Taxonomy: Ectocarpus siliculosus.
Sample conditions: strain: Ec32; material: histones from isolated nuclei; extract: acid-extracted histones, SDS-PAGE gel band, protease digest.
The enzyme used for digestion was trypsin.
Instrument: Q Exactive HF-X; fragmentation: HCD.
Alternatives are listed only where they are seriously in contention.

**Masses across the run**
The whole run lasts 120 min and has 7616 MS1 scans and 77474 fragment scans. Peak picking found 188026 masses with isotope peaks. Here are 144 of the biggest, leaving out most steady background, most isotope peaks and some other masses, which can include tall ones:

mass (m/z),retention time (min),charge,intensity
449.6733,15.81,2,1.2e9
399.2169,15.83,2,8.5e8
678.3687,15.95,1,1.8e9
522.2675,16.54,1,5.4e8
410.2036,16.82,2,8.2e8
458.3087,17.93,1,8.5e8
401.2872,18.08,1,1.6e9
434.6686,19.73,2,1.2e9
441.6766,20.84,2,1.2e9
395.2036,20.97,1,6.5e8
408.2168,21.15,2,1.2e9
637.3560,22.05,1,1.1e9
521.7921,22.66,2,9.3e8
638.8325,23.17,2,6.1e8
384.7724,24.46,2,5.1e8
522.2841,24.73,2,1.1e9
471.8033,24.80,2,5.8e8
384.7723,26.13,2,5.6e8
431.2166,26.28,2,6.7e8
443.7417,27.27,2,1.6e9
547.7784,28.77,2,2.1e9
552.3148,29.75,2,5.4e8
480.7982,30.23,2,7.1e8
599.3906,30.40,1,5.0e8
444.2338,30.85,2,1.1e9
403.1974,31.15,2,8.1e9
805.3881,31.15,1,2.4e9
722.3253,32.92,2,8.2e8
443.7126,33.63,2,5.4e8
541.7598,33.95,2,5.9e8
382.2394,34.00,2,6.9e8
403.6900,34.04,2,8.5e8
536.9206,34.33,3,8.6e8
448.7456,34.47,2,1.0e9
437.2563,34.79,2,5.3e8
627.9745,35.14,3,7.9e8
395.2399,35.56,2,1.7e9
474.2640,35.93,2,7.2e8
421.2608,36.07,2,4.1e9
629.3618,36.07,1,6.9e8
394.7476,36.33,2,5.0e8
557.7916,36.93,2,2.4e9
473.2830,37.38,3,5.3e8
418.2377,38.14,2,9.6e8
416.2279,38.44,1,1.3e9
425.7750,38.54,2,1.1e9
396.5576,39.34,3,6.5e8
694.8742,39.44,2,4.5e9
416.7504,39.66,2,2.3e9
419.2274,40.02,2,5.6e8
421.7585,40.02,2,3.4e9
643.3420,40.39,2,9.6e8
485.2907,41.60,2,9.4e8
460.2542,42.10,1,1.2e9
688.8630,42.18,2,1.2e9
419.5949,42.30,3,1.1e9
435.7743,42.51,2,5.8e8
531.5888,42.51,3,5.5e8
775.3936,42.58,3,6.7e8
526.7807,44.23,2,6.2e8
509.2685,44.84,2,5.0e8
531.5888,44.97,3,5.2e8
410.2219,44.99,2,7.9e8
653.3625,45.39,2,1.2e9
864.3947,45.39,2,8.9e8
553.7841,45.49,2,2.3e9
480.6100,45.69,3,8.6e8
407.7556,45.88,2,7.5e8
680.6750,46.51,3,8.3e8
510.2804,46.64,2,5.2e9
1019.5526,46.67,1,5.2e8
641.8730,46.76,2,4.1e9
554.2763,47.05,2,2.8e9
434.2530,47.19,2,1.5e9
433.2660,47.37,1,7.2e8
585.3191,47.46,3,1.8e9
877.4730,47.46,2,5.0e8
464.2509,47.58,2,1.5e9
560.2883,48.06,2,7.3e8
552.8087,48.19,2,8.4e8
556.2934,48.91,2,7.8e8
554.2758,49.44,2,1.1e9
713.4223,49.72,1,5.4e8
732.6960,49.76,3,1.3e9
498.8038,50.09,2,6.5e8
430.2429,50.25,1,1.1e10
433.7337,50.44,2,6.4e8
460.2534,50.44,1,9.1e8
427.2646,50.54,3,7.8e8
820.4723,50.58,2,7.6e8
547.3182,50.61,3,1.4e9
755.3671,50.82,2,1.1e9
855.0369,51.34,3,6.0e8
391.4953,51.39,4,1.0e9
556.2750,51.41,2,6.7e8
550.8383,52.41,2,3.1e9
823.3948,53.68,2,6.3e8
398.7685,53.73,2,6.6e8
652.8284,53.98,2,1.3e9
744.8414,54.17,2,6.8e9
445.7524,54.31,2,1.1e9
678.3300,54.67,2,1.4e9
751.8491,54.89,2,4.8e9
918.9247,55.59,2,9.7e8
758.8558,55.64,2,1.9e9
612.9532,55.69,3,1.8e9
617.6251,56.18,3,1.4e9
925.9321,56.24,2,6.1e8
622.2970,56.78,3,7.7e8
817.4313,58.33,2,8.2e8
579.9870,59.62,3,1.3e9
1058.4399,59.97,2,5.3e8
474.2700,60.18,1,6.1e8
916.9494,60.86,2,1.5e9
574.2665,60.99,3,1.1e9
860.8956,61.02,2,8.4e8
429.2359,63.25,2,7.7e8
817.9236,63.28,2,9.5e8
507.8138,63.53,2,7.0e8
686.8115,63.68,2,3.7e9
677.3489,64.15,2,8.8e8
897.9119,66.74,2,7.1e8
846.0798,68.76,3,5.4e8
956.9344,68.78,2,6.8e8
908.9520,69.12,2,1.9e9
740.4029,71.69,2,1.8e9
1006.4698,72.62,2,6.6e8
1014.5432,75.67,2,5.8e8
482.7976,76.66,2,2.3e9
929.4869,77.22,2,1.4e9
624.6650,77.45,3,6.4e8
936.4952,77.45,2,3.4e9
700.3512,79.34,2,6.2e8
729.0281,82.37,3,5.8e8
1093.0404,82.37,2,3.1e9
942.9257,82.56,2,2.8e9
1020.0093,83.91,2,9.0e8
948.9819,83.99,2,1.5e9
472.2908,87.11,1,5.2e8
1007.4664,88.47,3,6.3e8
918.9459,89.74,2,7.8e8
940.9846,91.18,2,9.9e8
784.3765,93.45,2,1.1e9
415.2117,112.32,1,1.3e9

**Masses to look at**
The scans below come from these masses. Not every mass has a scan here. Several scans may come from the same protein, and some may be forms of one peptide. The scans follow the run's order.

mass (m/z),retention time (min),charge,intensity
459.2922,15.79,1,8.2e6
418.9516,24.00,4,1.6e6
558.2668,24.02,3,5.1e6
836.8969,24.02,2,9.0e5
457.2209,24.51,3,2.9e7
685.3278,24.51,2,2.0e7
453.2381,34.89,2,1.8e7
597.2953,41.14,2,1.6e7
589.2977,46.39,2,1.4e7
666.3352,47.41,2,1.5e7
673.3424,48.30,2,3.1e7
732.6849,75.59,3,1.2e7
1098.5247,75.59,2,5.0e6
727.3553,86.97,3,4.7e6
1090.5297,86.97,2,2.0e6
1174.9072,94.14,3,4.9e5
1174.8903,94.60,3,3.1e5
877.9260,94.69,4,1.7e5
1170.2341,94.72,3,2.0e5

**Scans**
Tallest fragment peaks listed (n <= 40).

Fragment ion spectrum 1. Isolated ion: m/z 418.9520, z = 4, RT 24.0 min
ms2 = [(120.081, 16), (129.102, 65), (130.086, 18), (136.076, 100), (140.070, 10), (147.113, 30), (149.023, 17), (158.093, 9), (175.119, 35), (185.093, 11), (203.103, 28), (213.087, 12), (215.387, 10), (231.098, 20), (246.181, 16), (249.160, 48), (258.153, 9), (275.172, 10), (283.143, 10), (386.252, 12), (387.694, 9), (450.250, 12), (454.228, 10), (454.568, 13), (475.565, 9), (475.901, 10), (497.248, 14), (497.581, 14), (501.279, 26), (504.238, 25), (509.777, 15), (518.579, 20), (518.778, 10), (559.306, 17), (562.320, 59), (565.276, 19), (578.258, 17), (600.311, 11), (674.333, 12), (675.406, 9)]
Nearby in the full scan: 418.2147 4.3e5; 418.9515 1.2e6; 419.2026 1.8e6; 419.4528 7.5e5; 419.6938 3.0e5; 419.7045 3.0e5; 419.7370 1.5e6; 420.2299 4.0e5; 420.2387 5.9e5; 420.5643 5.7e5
Putative peptide: TEENYKETIDKM(ox)R
How sure: 0.99
Alternative assignments: nothing close
From: Ribulose-phosphate 3-epimerase (RPE, D8LBH8)
Labelled peaks:
136.076 imm Y
175.119 y1
203.103 a2
501.279 y4-CH4SO
231.098 b2
565.276 y4
509.777 y8-H2O(2+)
213.087 b2-H2O
386.252 y3-CH4SO
450.250 y3
600.311 y9(2+)
283.143 y4(2+)
518.778 y8(2+)
158.093 y1-NH3

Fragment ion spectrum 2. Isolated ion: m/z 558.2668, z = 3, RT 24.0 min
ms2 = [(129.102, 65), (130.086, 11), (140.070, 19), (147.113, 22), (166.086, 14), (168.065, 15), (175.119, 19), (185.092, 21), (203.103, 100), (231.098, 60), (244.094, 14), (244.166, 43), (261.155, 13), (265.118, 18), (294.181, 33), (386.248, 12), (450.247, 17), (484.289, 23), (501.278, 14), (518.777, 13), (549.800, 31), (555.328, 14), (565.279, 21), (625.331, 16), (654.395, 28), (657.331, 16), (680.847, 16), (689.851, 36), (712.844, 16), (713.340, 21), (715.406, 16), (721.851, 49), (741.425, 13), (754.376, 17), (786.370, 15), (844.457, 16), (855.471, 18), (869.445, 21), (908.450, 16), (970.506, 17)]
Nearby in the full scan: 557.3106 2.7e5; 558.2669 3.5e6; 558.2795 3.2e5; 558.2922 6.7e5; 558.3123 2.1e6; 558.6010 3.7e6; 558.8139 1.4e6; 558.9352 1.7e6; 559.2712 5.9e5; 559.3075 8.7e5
The same neutral mass as scan 1, at another charge and at about the same time. Shared peaks include scan 1's b2, y1, y3, y4 and y8(2+).
Putative peptide: TEENYKETIDKM(ox)R
How sure: 0.99
Alternative assignments: nothing close
From: Ribulose-phosphate 3-epimerase (RPE, D8LBH8)
Labelled peaks:
203.103 a2
231.098 b2
721.851 y11(2+)
689.851 y11-CH4SO(2+)
565.279 y4
713.340 y11-NH3(2+)
175.119 y1
754.376 y12-CH4SO(2+)
450.247 y3
657.331 y10(2+)
712.844 y11-H2O(2+)
625.331 y10-CH4SO(2+)
844.457 y7-CH4SO
715.406 y6-CH4SO
908.450 y7
786.370 y12(2+)
501.278 y4-CH4SO
518.777 y8(2+)
386.248 y3-CH4SO

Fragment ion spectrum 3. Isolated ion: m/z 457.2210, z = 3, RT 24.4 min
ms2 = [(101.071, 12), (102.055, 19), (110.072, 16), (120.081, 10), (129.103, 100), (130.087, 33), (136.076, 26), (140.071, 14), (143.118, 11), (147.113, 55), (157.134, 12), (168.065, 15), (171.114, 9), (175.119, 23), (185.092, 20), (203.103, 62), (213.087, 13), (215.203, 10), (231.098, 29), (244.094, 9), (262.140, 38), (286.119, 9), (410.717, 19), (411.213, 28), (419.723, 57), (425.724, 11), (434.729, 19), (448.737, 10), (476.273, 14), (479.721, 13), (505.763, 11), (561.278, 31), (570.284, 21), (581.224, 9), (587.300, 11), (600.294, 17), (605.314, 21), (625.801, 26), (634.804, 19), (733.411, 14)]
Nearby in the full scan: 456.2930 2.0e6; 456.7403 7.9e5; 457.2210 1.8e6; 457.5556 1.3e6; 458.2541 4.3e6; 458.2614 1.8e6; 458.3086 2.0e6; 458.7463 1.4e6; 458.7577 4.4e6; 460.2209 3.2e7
Relative to scan 2, the neutral mass is about 303.14 Da lighter. Recurring here: that scan's b2. Shifted by that mass, divided by the ion's charge: scan 2's y3 to 147.113 (y1 here), y4 to 262.140 (y2 here), y7 to 605.314 (y5 here), y10(2+) to 505.763 (y8(2+) here), y11(2+) to 570.284 (y9(2+) here).
Putative peptide: TEENYKETIDK
How sure: 0.99
Alternative assignments: nothing close
From: Ribulose-phosphate 3-epimerase (RPE, D8LBH8)
Labelled peaks:
129.103 y1-H2O
203.103 a2
147.113 y1
262.140 y2
130.087 y1-NH3
561.278 y9-H2O(2+)
231.098 b2
136.076 imm Y
625.801 y10-H2O(2+)
605.314 y5
570.284 y9(2+)
102.055 imm E
634.804 y10(2+)
733.411 y6
476.273 y4
213.087 b2-H2O
587.300 y5-H2O
505.763 y8(2+)
448.737 y7(2+)
244.094 internal EN

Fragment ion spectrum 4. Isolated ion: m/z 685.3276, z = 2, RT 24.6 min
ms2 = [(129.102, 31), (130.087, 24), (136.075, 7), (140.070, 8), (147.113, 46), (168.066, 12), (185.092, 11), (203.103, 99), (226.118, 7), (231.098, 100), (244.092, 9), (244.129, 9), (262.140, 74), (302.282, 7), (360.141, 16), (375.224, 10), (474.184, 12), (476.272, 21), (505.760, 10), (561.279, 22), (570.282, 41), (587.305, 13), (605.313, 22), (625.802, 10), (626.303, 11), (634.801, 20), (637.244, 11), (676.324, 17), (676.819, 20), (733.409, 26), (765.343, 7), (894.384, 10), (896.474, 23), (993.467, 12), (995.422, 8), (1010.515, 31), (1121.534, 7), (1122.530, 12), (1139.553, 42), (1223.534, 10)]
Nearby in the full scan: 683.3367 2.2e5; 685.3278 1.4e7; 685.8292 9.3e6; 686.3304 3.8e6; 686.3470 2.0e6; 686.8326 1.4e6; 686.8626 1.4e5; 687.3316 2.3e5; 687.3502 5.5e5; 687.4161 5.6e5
The same neutral mass as scan 3, in a different charge state and at about the same time. The peaks in common include that scan's y1, y2, y4, y5, y6, y8(2+), y9(2+) and y10(2+).
Putative peptide: TEENYKETIDK
How sure: 0.99
Alternative assignments: nothing close
From: Ribulose-phosphate 3-epimerase (RPE, D8LBH8)
Labelled peaks:
231.098 b2
203.103 a2
262.140 y2
147.113 y1
1139.553 y9
570.282 y9(2+)
129.102 y1-H2O
1010.515 y8
733.409 y6
130.087 y1-NH3
896.474 y7
605.313 y5
561.279 y9-H2O(2+)
476.272 y4
634.801 y10(2+)
676.819 p-NH3(2+)
676.324 p-H2O(2+)
360.141 b3
587.305 y5-H2O
474.184 b4
1122.530 y9-NH3
637.244 b5
626.303 y10-H2O(2+) 13C
894.384 b7
625.802 y10-H2O(2+)
505.760 y8(2+)
1223.534 b10
375.224 y3
244.129 y2-H2O
244.092 internal EN
995.422 b8
765.343 b6
136.075 imm Y

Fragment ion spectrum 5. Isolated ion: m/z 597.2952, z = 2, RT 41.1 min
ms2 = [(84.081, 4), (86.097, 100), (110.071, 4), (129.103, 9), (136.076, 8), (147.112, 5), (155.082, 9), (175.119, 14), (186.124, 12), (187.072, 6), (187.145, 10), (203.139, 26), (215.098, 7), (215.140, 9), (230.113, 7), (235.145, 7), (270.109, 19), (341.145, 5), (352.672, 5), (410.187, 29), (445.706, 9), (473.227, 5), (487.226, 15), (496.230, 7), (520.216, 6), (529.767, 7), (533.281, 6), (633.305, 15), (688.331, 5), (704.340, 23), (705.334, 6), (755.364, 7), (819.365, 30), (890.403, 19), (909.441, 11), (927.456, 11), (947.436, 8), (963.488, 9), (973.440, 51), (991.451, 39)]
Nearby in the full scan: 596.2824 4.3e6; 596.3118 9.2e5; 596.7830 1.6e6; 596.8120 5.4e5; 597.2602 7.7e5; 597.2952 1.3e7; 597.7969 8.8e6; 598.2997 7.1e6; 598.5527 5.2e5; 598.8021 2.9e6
Putative peptide: M(ox)RSELADATIA
How sure: 0.99
Alternative assignments: nothing close
From: Ribulose-phosphate 3-epimerase (RPE, D8LBH8)
Labelled peaks:
86.097 imm L/I
973.440 b9-H2O
991.451 b9
819.365 b7
410.187 b7(2+)
203.139 y2
704.340 b6
890.403 b8
487.226 b9-H2O(2+)
633.305 b5
927.456 b9-CH4SO
187.145 internal TI-CO
445.706 b8(2+)
215.140 internal TI
755.364 b7-CH4SO
496.230 b9(2+)
187.072 internal AD
520.216 b4
352.672 b6(2+)

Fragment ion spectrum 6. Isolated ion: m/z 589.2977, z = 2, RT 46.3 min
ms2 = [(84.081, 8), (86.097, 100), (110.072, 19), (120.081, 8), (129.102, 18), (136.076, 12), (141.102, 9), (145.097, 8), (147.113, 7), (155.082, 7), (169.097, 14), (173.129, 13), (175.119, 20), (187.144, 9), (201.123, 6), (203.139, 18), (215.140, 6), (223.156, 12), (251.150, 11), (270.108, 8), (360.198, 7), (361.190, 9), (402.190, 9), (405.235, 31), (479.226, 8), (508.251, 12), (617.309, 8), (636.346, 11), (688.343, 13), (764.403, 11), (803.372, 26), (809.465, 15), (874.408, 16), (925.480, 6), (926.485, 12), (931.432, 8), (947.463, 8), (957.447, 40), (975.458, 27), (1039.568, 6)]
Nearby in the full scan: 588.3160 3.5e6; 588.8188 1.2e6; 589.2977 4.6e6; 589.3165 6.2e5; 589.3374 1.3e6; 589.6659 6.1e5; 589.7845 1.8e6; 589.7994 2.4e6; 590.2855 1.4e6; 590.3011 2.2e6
Compared with scan 5, this peptide measures about 16.00 Da lighter. Recurring here: scan 5's y2. Moved by the same mass, divided by the ion's charge: scan 5's b5 to 617.309, b6 to 688.343, b7 to 803.372, b7(2+) to 402.190, b8 to 874.408.
Putative peptide: MRSELADATIA
How sure: 0.99
Alternative assignments: nothing close
From: Ribulose-phosphate 3-epimerase (RPE, D8LBH8)
Labelled peaks:
86.097 imm L/I
957.447 b9-H2O
975.458 b9
803.372 b7
203.139 y2
874.408 b8
688.343 b6
402.190 b7(2+)
187.144 internal TI-CO
947.463 a9
479.226 b9-H2O(2+)
617.309 b5
215.140 internal TI

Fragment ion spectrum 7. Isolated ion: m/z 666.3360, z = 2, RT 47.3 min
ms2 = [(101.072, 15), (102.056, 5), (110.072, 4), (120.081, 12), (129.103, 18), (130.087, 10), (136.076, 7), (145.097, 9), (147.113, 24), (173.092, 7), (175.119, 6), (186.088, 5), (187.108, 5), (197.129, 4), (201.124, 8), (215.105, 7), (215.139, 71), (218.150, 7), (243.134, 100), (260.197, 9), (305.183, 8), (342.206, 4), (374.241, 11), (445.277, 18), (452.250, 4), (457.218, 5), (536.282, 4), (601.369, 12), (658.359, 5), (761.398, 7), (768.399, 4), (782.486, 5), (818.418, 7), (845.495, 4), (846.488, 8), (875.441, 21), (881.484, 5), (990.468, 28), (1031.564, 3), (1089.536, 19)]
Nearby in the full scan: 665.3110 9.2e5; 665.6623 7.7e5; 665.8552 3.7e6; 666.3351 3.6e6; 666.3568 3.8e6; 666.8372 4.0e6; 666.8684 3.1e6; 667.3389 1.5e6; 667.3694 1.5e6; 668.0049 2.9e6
Putative peptide: LEVDGGC(cam)GVANIK
How sure: 0.99
Alternative assignments: nothing close
From: Ribulose-phosphate 3-epimerase (RPE, D8LBH8)
Labelled peaks:
243.134 b2
215.139 a2
990.468 y10
147.113 y1
875.441 y9
1089.536 y11
445.277 y4
129.103 y1-H2O
601.369 y6
374.241 y3
130.087 y1-NH3
260.197 y2
818.418 y8
761.398 y7
102.056 imm E
186.088 internal AN
342.206 b3

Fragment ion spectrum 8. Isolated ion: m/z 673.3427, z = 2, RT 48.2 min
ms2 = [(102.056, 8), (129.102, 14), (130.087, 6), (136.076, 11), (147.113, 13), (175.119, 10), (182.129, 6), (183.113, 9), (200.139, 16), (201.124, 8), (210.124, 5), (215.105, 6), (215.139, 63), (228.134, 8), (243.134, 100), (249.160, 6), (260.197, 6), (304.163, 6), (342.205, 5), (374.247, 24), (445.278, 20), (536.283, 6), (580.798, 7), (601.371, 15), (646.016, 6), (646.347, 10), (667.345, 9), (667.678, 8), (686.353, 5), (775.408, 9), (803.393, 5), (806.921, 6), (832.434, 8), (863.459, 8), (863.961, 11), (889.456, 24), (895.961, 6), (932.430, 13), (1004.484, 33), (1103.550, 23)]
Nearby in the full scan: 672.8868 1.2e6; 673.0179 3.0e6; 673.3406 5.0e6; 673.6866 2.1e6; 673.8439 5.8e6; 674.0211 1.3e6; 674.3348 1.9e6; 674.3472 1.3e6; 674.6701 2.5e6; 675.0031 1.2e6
Relative to scan 7, this peptide measures about 14.01 Da heavier. Shared peaks include that scan's b2, b3, y1, y2, y4 and y6. Moved by the same mass: scan 7's y7 to 775.408, y8 to 832.434, y9 to 889.456, y10 to 1004.484, y11 to 1103.550.
Putative peptide: LEVDGGC(pam)GVANIK
How sure: 0.90
Alternative assignments: nothing close
From: Ribulose-phosphate 3-epimerase (RPE, D8LBH8)
Labelled peaks:
243.134 b2
215.139 a2
1004.484 y10
889.456 y9
1103.550 y11
445.278 y4
200.139 internal NI-CO
601.371 y6
129.102 y1-H2O
147.113 y1
775.408 y7
228.134 internal NI
102.056 imm E
832.434 y8
215.105 internal VD
130.087 y1-NH3
260.197 y2
342.205 b3

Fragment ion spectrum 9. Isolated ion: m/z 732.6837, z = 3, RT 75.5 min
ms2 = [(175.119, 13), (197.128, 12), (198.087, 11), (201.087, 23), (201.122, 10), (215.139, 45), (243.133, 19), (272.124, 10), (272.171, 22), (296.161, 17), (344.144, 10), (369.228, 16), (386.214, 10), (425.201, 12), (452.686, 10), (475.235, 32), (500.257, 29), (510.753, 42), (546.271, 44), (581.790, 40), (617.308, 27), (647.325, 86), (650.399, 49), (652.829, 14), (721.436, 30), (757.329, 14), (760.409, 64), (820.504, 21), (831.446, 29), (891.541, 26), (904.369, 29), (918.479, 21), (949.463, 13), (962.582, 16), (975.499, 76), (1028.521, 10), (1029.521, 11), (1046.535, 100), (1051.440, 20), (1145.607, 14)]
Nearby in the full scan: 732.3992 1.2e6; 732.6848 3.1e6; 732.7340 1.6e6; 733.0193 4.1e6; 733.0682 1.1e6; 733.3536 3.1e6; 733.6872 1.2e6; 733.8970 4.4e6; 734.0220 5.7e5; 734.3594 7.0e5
Putative peptide: EIAEAGADM(ox)FVAGSAIFNNPR
How sure: 0.99
Alternative assignments: nothing close
From: Ribulose-phosphate 3-epimerase (RPE, D8LBH8)
Labelled peaks:
1046.535 y10
647.325 y5
975.499 y9
760.409 y6
215.139 a2
831.446 y7
904.369 b9
500.257 y4
201.087 internal AE
272.171 y2
918.479 y8
1051.440 b10
243.133 b2
296.161 b3-H2O
1145.607 y11
757.329 b8
175.119 y1
425.201 b4-H2O
1029.521 y10-H2O 13C
272.124 internal AEA
1028.521 y10-H2O
386.214 y3

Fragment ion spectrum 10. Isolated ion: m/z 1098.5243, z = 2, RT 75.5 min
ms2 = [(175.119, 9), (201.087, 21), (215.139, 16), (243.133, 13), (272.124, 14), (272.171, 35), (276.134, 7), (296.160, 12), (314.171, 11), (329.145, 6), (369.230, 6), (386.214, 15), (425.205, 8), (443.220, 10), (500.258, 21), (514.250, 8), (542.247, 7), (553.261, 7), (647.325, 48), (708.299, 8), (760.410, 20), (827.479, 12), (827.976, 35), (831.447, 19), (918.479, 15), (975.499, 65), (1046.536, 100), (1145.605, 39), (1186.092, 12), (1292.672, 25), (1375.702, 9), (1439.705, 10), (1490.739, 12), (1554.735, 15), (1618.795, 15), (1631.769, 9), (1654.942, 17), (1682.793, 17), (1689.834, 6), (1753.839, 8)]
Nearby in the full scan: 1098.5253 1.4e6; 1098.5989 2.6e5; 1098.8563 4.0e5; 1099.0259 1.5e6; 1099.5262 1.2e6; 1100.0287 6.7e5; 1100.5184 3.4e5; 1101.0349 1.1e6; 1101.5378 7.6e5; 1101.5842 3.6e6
Same neutral mass as scan 9, in a different charge state and at about the same time. Recurring here: scan 9's y4, y5, y6, y7, y8, y9, y10 and y11.
Putative peptide: EIAEAGADM(ox)FVAGSAIFNNPR
How sure: 0.99
Alternative assignments: nothing close
From: Ribulose-phosphate 3-epimerase (RPE, D8LBH8)
Labelled peaks:
1046.536 y10
975.499 y9
647.325 y5
1145.605 y11
272.171 y2
1292.672 y12
500.258 y4
201.087 internal AE
760.410 y6
831.447 y7
1682.793 y16
215.139 a2
386.214 y3
918.479 y8
1618.795 y16-CH4SO
1554.735 y14
272.124 internal AEA
243.133 b2
1490.739 y14-CH4SO
296.160 b3-H2O
314.171 b3
1439.705 y13
1375.702 y13-CH4SO
175.119 y1
425.205 b4-H2O
1753.839 y17
514.250 b5
553.261 b6-H2O
1689.834 y17-CH4SO
329.145 internal AEAG

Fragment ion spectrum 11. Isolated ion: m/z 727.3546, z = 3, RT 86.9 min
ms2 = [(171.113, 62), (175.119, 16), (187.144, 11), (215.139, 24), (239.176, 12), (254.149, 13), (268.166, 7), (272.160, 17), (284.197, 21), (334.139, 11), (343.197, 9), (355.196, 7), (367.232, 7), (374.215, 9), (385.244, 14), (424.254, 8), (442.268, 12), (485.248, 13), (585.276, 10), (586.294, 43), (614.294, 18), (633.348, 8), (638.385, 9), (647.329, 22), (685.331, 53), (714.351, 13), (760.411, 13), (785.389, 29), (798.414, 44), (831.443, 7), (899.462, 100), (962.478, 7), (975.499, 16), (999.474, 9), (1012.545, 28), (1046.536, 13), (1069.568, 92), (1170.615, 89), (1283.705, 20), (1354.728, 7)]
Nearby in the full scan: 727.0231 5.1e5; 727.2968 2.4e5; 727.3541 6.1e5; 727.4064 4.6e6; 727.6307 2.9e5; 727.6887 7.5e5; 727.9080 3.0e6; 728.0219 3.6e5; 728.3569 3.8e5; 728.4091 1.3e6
Against scan 9, the neutral mass is about 15.99 Da lighter. Shared peaks include that scan's y1, y5, y6, y7, y9 and y10.
Putative peptide: EIAEAGADMFVAGSAIFNNPR
How sure: 0.90
Alternative assignments: nothing close
From: Ribulose-phosphate 3-epimerase (RPE, D8LBH8)
Labelled peaks:
215.139 a2
647.329 y5
175.119 y1
975.499 y9
1046.536 y10
760.411 y6
831.443 y7
Probably co-isolated: VALTGLTIAEYFR, 2+, precursor 727.41. Ions: b2 171.113, b3 284.197, b4 385.244, b5 442.268, y3 485.248, y4 614.294, y5 685.331, y6 798.414, y7 899.462, y8 1012.545, y9 1069.568, y10 1170.615, y11 1283.705, y12 1354.728

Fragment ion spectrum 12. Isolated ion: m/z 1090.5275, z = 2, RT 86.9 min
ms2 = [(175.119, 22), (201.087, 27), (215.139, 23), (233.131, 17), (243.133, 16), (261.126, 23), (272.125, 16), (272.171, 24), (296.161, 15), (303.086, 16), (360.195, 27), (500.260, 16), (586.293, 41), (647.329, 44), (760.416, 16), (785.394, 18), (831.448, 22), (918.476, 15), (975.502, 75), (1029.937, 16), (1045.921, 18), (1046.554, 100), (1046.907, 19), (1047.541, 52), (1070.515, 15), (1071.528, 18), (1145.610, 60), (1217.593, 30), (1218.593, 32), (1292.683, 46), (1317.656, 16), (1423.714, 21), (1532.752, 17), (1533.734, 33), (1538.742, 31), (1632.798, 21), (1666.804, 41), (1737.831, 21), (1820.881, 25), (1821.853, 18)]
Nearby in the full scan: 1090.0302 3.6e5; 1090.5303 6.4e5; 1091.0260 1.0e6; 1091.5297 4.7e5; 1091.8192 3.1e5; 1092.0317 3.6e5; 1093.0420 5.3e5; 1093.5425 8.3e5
The same neutral mass as scan 11, at another charge and at about the same time. Shared peaks include scan 11's y1, y5, y6, y7, y9 and y10.
Putative peptide: EIAEAGADMFVAGSAIFNNPR
How sure: 0.99
Alternative assignments: nothing close
From: Ribulose-phosphate 3-epimerase (RPE, D8LBH8)
Labelled peaks:
1046.554 y10
975.502 y9
1145.610 y11
1292.683 y12
647.329 y5
1666.804 y16
1533.734 b16
1538.742 y14
201.087 internal AE
272.171 y2
215.139 a2
831.448 y7
175.119 y1
1737.831 y17
1423.714 y13
243.133 b2
500.260 y4
272.125 internal AEA
760.416 y6
918.476 y8
296.161 b3-H2O

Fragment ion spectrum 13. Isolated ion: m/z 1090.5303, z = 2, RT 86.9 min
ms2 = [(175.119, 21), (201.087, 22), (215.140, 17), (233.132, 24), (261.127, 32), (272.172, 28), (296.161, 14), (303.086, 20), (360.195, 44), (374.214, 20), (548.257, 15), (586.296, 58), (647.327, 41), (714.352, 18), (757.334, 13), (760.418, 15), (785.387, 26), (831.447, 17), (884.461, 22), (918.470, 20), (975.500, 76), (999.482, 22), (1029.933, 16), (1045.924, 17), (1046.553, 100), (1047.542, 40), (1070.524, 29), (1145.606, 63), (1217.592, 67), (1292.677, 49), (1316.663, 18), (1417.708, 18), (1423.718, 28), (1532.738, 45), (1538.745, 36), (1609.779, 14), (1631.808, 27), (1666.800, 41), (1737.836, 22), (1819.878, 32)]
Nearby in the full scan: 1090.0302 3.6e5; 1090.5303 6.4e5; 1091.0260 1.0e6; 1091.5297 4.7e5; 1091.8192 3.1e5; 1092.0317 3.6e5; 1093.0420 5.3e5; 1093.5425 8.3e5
Same neutral mass as scan 11, in a different charge state and at about the same time. Shared peaks include that scan's y1, y5, y7 and y9.
Putative peptide: EIAEAGADMFVAGSAIFNNPR
How sure: 0.99
Alternative assignments: nothing close
From: Ribulose-phosphate 3-epimerase (RPE, D8LBH8)
Labelled peaks:
975.500 y9
1145.606 y11
1292.677 y12
1666.800 y16
647.327 y5
1538.745 y14
272.172 y2
1423.718 y13
201.087 internal AE
1737.836 y17
175.119 y1
215.140 a2
831.447 y7
296.161 b3-H2O
1609.779 y15
757.334 b8
Probably co-isolated: M(ox)LVGMVDTVFADVAQPDQAR, 2+, precursor 1090.03. Ions: b2 261.127, b3 360.195, y3 374.214, b5 548.257, y5 586.296, y6 714.352, y7 785.387, y8 884.461, y9 999.482, y10 1070.524, y11 1217.592, y12 1316.663, y13 1417.708, y14 1532.738, y15 1631.808

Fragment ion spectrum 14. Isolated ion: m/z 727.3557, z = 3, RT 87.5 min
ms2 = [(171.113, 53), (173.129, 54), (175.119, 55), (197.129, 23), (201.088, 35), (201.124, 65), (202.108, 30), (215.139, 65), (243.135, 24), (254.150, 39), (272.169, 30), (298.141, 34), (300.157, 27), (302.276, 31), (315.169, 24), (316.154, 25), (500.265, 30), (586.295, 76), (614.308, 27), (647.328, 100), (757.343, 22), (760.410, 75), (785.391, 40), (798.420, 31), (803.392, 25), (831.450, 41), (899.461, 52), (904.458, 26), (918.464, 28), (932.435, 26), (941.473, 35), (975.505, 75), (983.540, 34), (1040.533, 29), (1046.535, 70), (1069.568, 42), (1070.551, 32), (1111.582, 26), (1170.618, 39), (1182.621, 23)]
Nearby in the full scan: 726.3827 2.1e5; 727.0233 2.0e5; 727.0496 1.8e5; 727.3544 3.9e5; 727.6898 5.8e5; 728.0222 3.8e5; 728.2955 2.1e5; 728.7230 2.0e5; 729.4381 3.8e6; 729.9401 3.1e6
Same neutral mass as scan 13, in a different charge state. The peaks in common include that scan's b8, y1, y2, y5, y7 and y9.
Putative peptide: EIAEAGADMFVAGSAIFNNPR
How sure: 0.99
Alternative assignments: nothing close
From: Ribulose-phosphate 3-epimerase (RPE, D8LBH8)
Labelled peaks:
647.328 y5
760.410 y6
975.505 y9
1046.535 y10
215.139 a2
175.119 y1
831.450 y7
272.169 y2
500.265 y4
315.169 internal VAGS
243.135 b2
757.343 b8
Probably co-isolated: VALTGLTIAEYFR, 2+, precursor 727.41. Ions: b2 171.113, y6 798.420, y7 899.461, y9 1069.568, y10 1170.618

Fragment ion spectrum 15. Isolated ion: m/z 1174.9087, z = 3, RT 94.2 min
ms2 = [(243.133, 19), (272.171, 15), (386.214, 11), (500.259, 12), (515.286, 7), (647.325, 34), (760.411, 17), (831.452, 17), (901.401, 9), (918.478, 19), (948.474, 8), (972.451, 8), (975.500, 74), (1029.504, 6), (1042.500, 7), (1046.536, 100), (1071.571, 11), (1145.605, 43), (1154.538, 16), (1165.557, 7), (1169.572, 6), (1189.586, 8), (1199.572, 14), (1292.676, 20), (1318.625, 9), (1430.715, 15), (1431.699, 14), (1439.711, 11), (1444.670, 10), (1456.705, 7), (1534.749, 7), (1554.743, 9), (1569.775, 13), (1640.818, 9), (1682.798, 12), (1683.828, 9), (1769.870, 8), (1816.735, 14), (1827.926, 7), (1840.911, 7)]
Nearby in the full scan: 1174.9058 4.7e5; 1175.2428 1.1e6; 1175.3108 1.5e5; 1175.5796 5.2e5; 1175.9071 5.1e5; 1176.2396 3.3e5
Against scan 10, this peptide measures about 1326.67 Da heavier. Recurring here: scan 10's y8, y9, y10, y11, y12, y13, y14 and y16. Shifted by that mass: scan 10's b3 to 1640.818 (b16 here), b5 to 1840.911 (b18 here).
Putative peptide: LEVDGGC(pam)GVANIKEIAEAGADM(ox)FVAGSAIFNNPR
How sure: 0.65
Alternative assignments: none of these 0.35
From: Ribulose-phosphate 3-epimerase (RPE, D8LBH8), if the peptide is right
Labelled peaks:
1046.536 y10
975.500 y9
1145.605 y11
647.325 y5
1292.676 y12
243.133 b2
918.478 y8
760.411 y6
831.452 y7
272.171 y2
1199.572 b12
1682.798 y16
500.259 y4
386.214 y3
1439.711 y13
1640.818 b16
1554.743 y14
901.401 b9
972.451 b10
1769.870 b17
1840.911 b18
1456.705 b14
1042.500 b21(2+)
1029.504 y10-NH3

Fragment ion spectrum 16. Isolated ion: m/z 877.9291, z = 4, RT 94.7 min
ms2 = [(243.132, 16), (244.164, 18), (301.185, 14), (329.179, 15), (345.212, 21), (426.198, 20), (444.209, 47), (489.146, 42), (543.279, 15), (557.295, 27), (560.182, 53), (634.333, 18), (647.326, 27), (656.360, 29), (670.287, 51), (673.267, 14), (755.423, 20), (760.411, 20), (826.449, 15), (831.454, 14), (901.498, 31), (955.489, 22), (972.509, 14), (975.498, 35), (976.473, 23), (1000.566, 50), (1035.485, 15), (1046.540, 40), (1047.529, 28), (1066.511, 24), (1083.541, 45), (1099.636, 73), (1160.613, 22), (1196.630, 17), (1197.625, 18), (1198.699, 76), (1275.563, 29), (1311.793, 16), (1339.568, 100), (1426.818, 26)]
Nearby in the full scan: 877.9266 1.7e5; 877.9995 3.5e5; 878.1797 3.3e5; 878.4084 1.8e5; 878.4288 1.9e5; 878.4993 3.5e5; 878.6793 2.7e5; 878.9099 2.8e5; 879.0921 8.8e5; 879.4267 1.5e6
Relative to scan 10, the neutral mass is about 1312.65 Da heavier. Recurring here: scan 10's y5, y6, y7, y9 and y10.
Putative peptide: LEVDGGC(cam)GVANIKEIAEAGADM(ox)FVAGSAIFNNPR
How sure: 0.60
Alternative assignments: none of these 0.40
From: Ribulose-phosphate 3-epimerase (RPE, D8LBH8), if the peptide is right
Labelled peaks:
1046.540 y10
975.498 y9
647.326 y5
760.411 y6
243.132 b2
1035.485 b21(2+)
831.454 y7

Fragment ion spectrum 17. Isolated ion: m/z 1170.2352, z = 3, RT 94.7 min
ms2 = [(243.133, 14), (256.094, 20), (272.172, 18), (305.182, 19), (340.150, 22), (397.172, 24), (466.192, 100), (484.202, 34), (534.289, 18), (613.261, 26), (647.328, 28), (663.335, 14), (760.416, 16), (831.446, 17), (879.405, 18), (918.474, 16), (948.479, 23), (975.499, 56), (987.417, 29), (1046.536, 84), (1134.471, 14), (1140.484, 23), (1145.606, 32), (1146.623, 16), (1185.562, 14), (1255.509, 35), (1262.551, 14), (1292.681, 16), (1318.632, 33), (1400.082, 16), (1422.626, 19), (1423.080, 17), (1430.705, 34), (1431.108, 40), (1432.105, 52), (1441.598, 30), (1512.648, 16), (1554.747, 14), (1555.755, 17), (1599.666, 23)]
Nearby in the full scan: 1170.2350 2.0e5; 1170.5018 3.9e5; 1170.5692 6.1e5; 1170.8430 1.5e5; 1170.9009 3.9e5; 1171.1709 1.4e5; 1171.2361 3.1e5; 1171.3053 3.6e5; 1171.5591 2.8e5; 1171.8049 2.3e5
Relative to scan 10, the neutral mass is about 1312.65 Da heavier. Shared peaks include that scan's y6, y7, y8, y9, y10, y11, y12 and y14. Moved by the same mass: scan 10's b2 to 1555.755 (b15 here).
Putative peptide: LEVDGGC(cam)GVANIKEIAEAGADM(ox)FVAGSAIFNNPR
How sure: 0.90
Alternative assignments: nothing close
From: Ribulose-phosphate 3-epimerase (RPE, D8LBH8)
Labelled peaks:
1046.536 y10
975.499 y9
1145.606 y11
647.328 y5
272.172 y2
831.446 y7
1555.755 b15
760.416 y6
1292.681 y12
918.474 y8
243.133 b2
1554.747 y14
1185.562 b12

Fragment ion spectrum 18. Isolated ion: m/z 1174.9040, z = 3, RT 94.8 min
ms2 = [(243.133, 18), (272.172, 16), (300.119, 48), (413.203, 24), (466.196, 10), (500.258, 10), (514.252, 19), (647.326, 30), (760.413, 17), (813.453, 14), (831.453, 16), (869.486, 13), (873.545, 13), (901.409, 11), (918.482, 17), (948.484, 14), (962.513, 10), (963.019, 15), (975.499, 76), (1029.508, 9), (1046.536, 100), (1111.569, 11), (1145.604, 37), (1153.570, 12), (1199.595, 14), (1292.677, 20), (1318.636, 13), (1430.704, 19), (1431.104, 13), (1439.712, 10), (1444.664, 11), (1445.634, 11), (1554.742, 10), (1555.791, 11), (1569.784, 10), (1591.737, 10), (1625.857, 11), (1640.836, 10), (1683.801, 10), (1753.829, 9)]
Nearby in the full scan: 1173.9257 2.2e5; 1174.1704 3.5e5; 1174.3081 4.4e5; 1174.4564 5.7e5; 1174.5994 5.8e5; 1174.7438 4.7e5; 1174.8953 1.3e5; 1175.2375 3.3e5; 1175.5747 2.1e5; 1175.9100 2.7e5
Relative to scan 17, this peptide measures about 14.01 Da heavier. Recurring here: scan 17's y6, y7, y8, y9, y10, y11, y12 and y14. Moved by the same mass: scan 17's b15 to 1569.784.
Putative peptide: LEVDGGC(pam)GVANIKEIAEAGADM(ox)FVAGSAIFNNPR
How sure: 0.65
Alternative assignments: none of these 0.35
From: Ribulose-phosphate 3-epimerase (RPE, D8LBH8), if the peptide is right
Labelled peaks:
1046.536 y10
975.499 y9
1145.604 y11
647.326 y5
1292.677 y12
514.252 b5
243.133 b2
760.413 y6
918.482 y8
831.453 y7
272.172 y2
1153.570 y22-H2O(2+)
901.409 b9
1554.742 y14
1439.712 y13
500.258 y4
1640.836 b16
1569.784 b15
1029.508 y10-NH3
1753.829 y17

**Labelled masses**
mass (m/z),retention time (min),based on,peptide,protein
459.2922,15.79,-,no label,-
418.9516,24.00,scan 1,TEENYKETIDKM(ox)R,RPE
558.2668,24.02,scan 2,TEENYKETIDKM(ox)R,RPE
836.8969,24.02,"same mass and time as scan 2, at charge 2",TEENYKETIDKM(ox)R,RPE
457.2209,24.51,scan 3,TEENYKETIDK,RPE
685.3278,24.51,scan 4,TEENYKETIDK,RPE
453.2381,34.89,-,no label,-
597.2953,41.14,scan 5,M(ox)RSELADATIA,RPE
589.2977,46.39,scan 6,MRSELADATIA,RPE
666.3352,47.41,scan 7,LEVDGGC(cam)GVANIK,RPE
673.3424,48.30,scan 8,LEVDGGC(pam)GVANIK,RPE
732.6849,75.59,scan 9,EIAEAGADM(ox)FVAGSAIFNNPR,RPE
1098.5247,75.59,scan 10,EIAEAGADM(ox)FVAGSAIFNNPR,RPE
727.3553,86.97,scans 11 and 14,EIAEAGADMFVAGSAIFNNPR,RPE
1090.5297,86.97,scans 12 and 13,EIAEAGADMFVAGSAIFNNPR,RPE
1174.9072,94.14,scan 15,LEVDGGC(pam)GVANIKEIAEAGADM(ox)FVAGSAIFNNPR (uncertain),"RPE, if the peptide is right"
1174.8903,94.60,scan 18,LEVDGGC(pam)GVANIKEIAEAGADM(ox)FVAGSAIFNNPR (uncertain),"RPE, if the peptide is right"
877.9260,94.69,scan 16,LEVDGGC(cam)GVANIKEIAEAGADM(ox)FVAGSAIFNNPR (uncertain),"RPE, if the peptide is right"
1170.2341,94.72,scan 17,LEVDGGC(cam)GVANIKEIAEAGADM(ox)FVAGSAIFNNPR,RPE

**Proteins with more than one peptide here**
- Scans 1, 2, 3, 4, 5, 6, 7, 8, 9, 10, 11, 12, 13, 14 and 17: 6 peptides of Ribulose-phosphate 3-epimerase (RPE, D8LBH8). These scans cover residues 221-276 of its 276 residues. Scans 15, 16 and 18 may belong here too.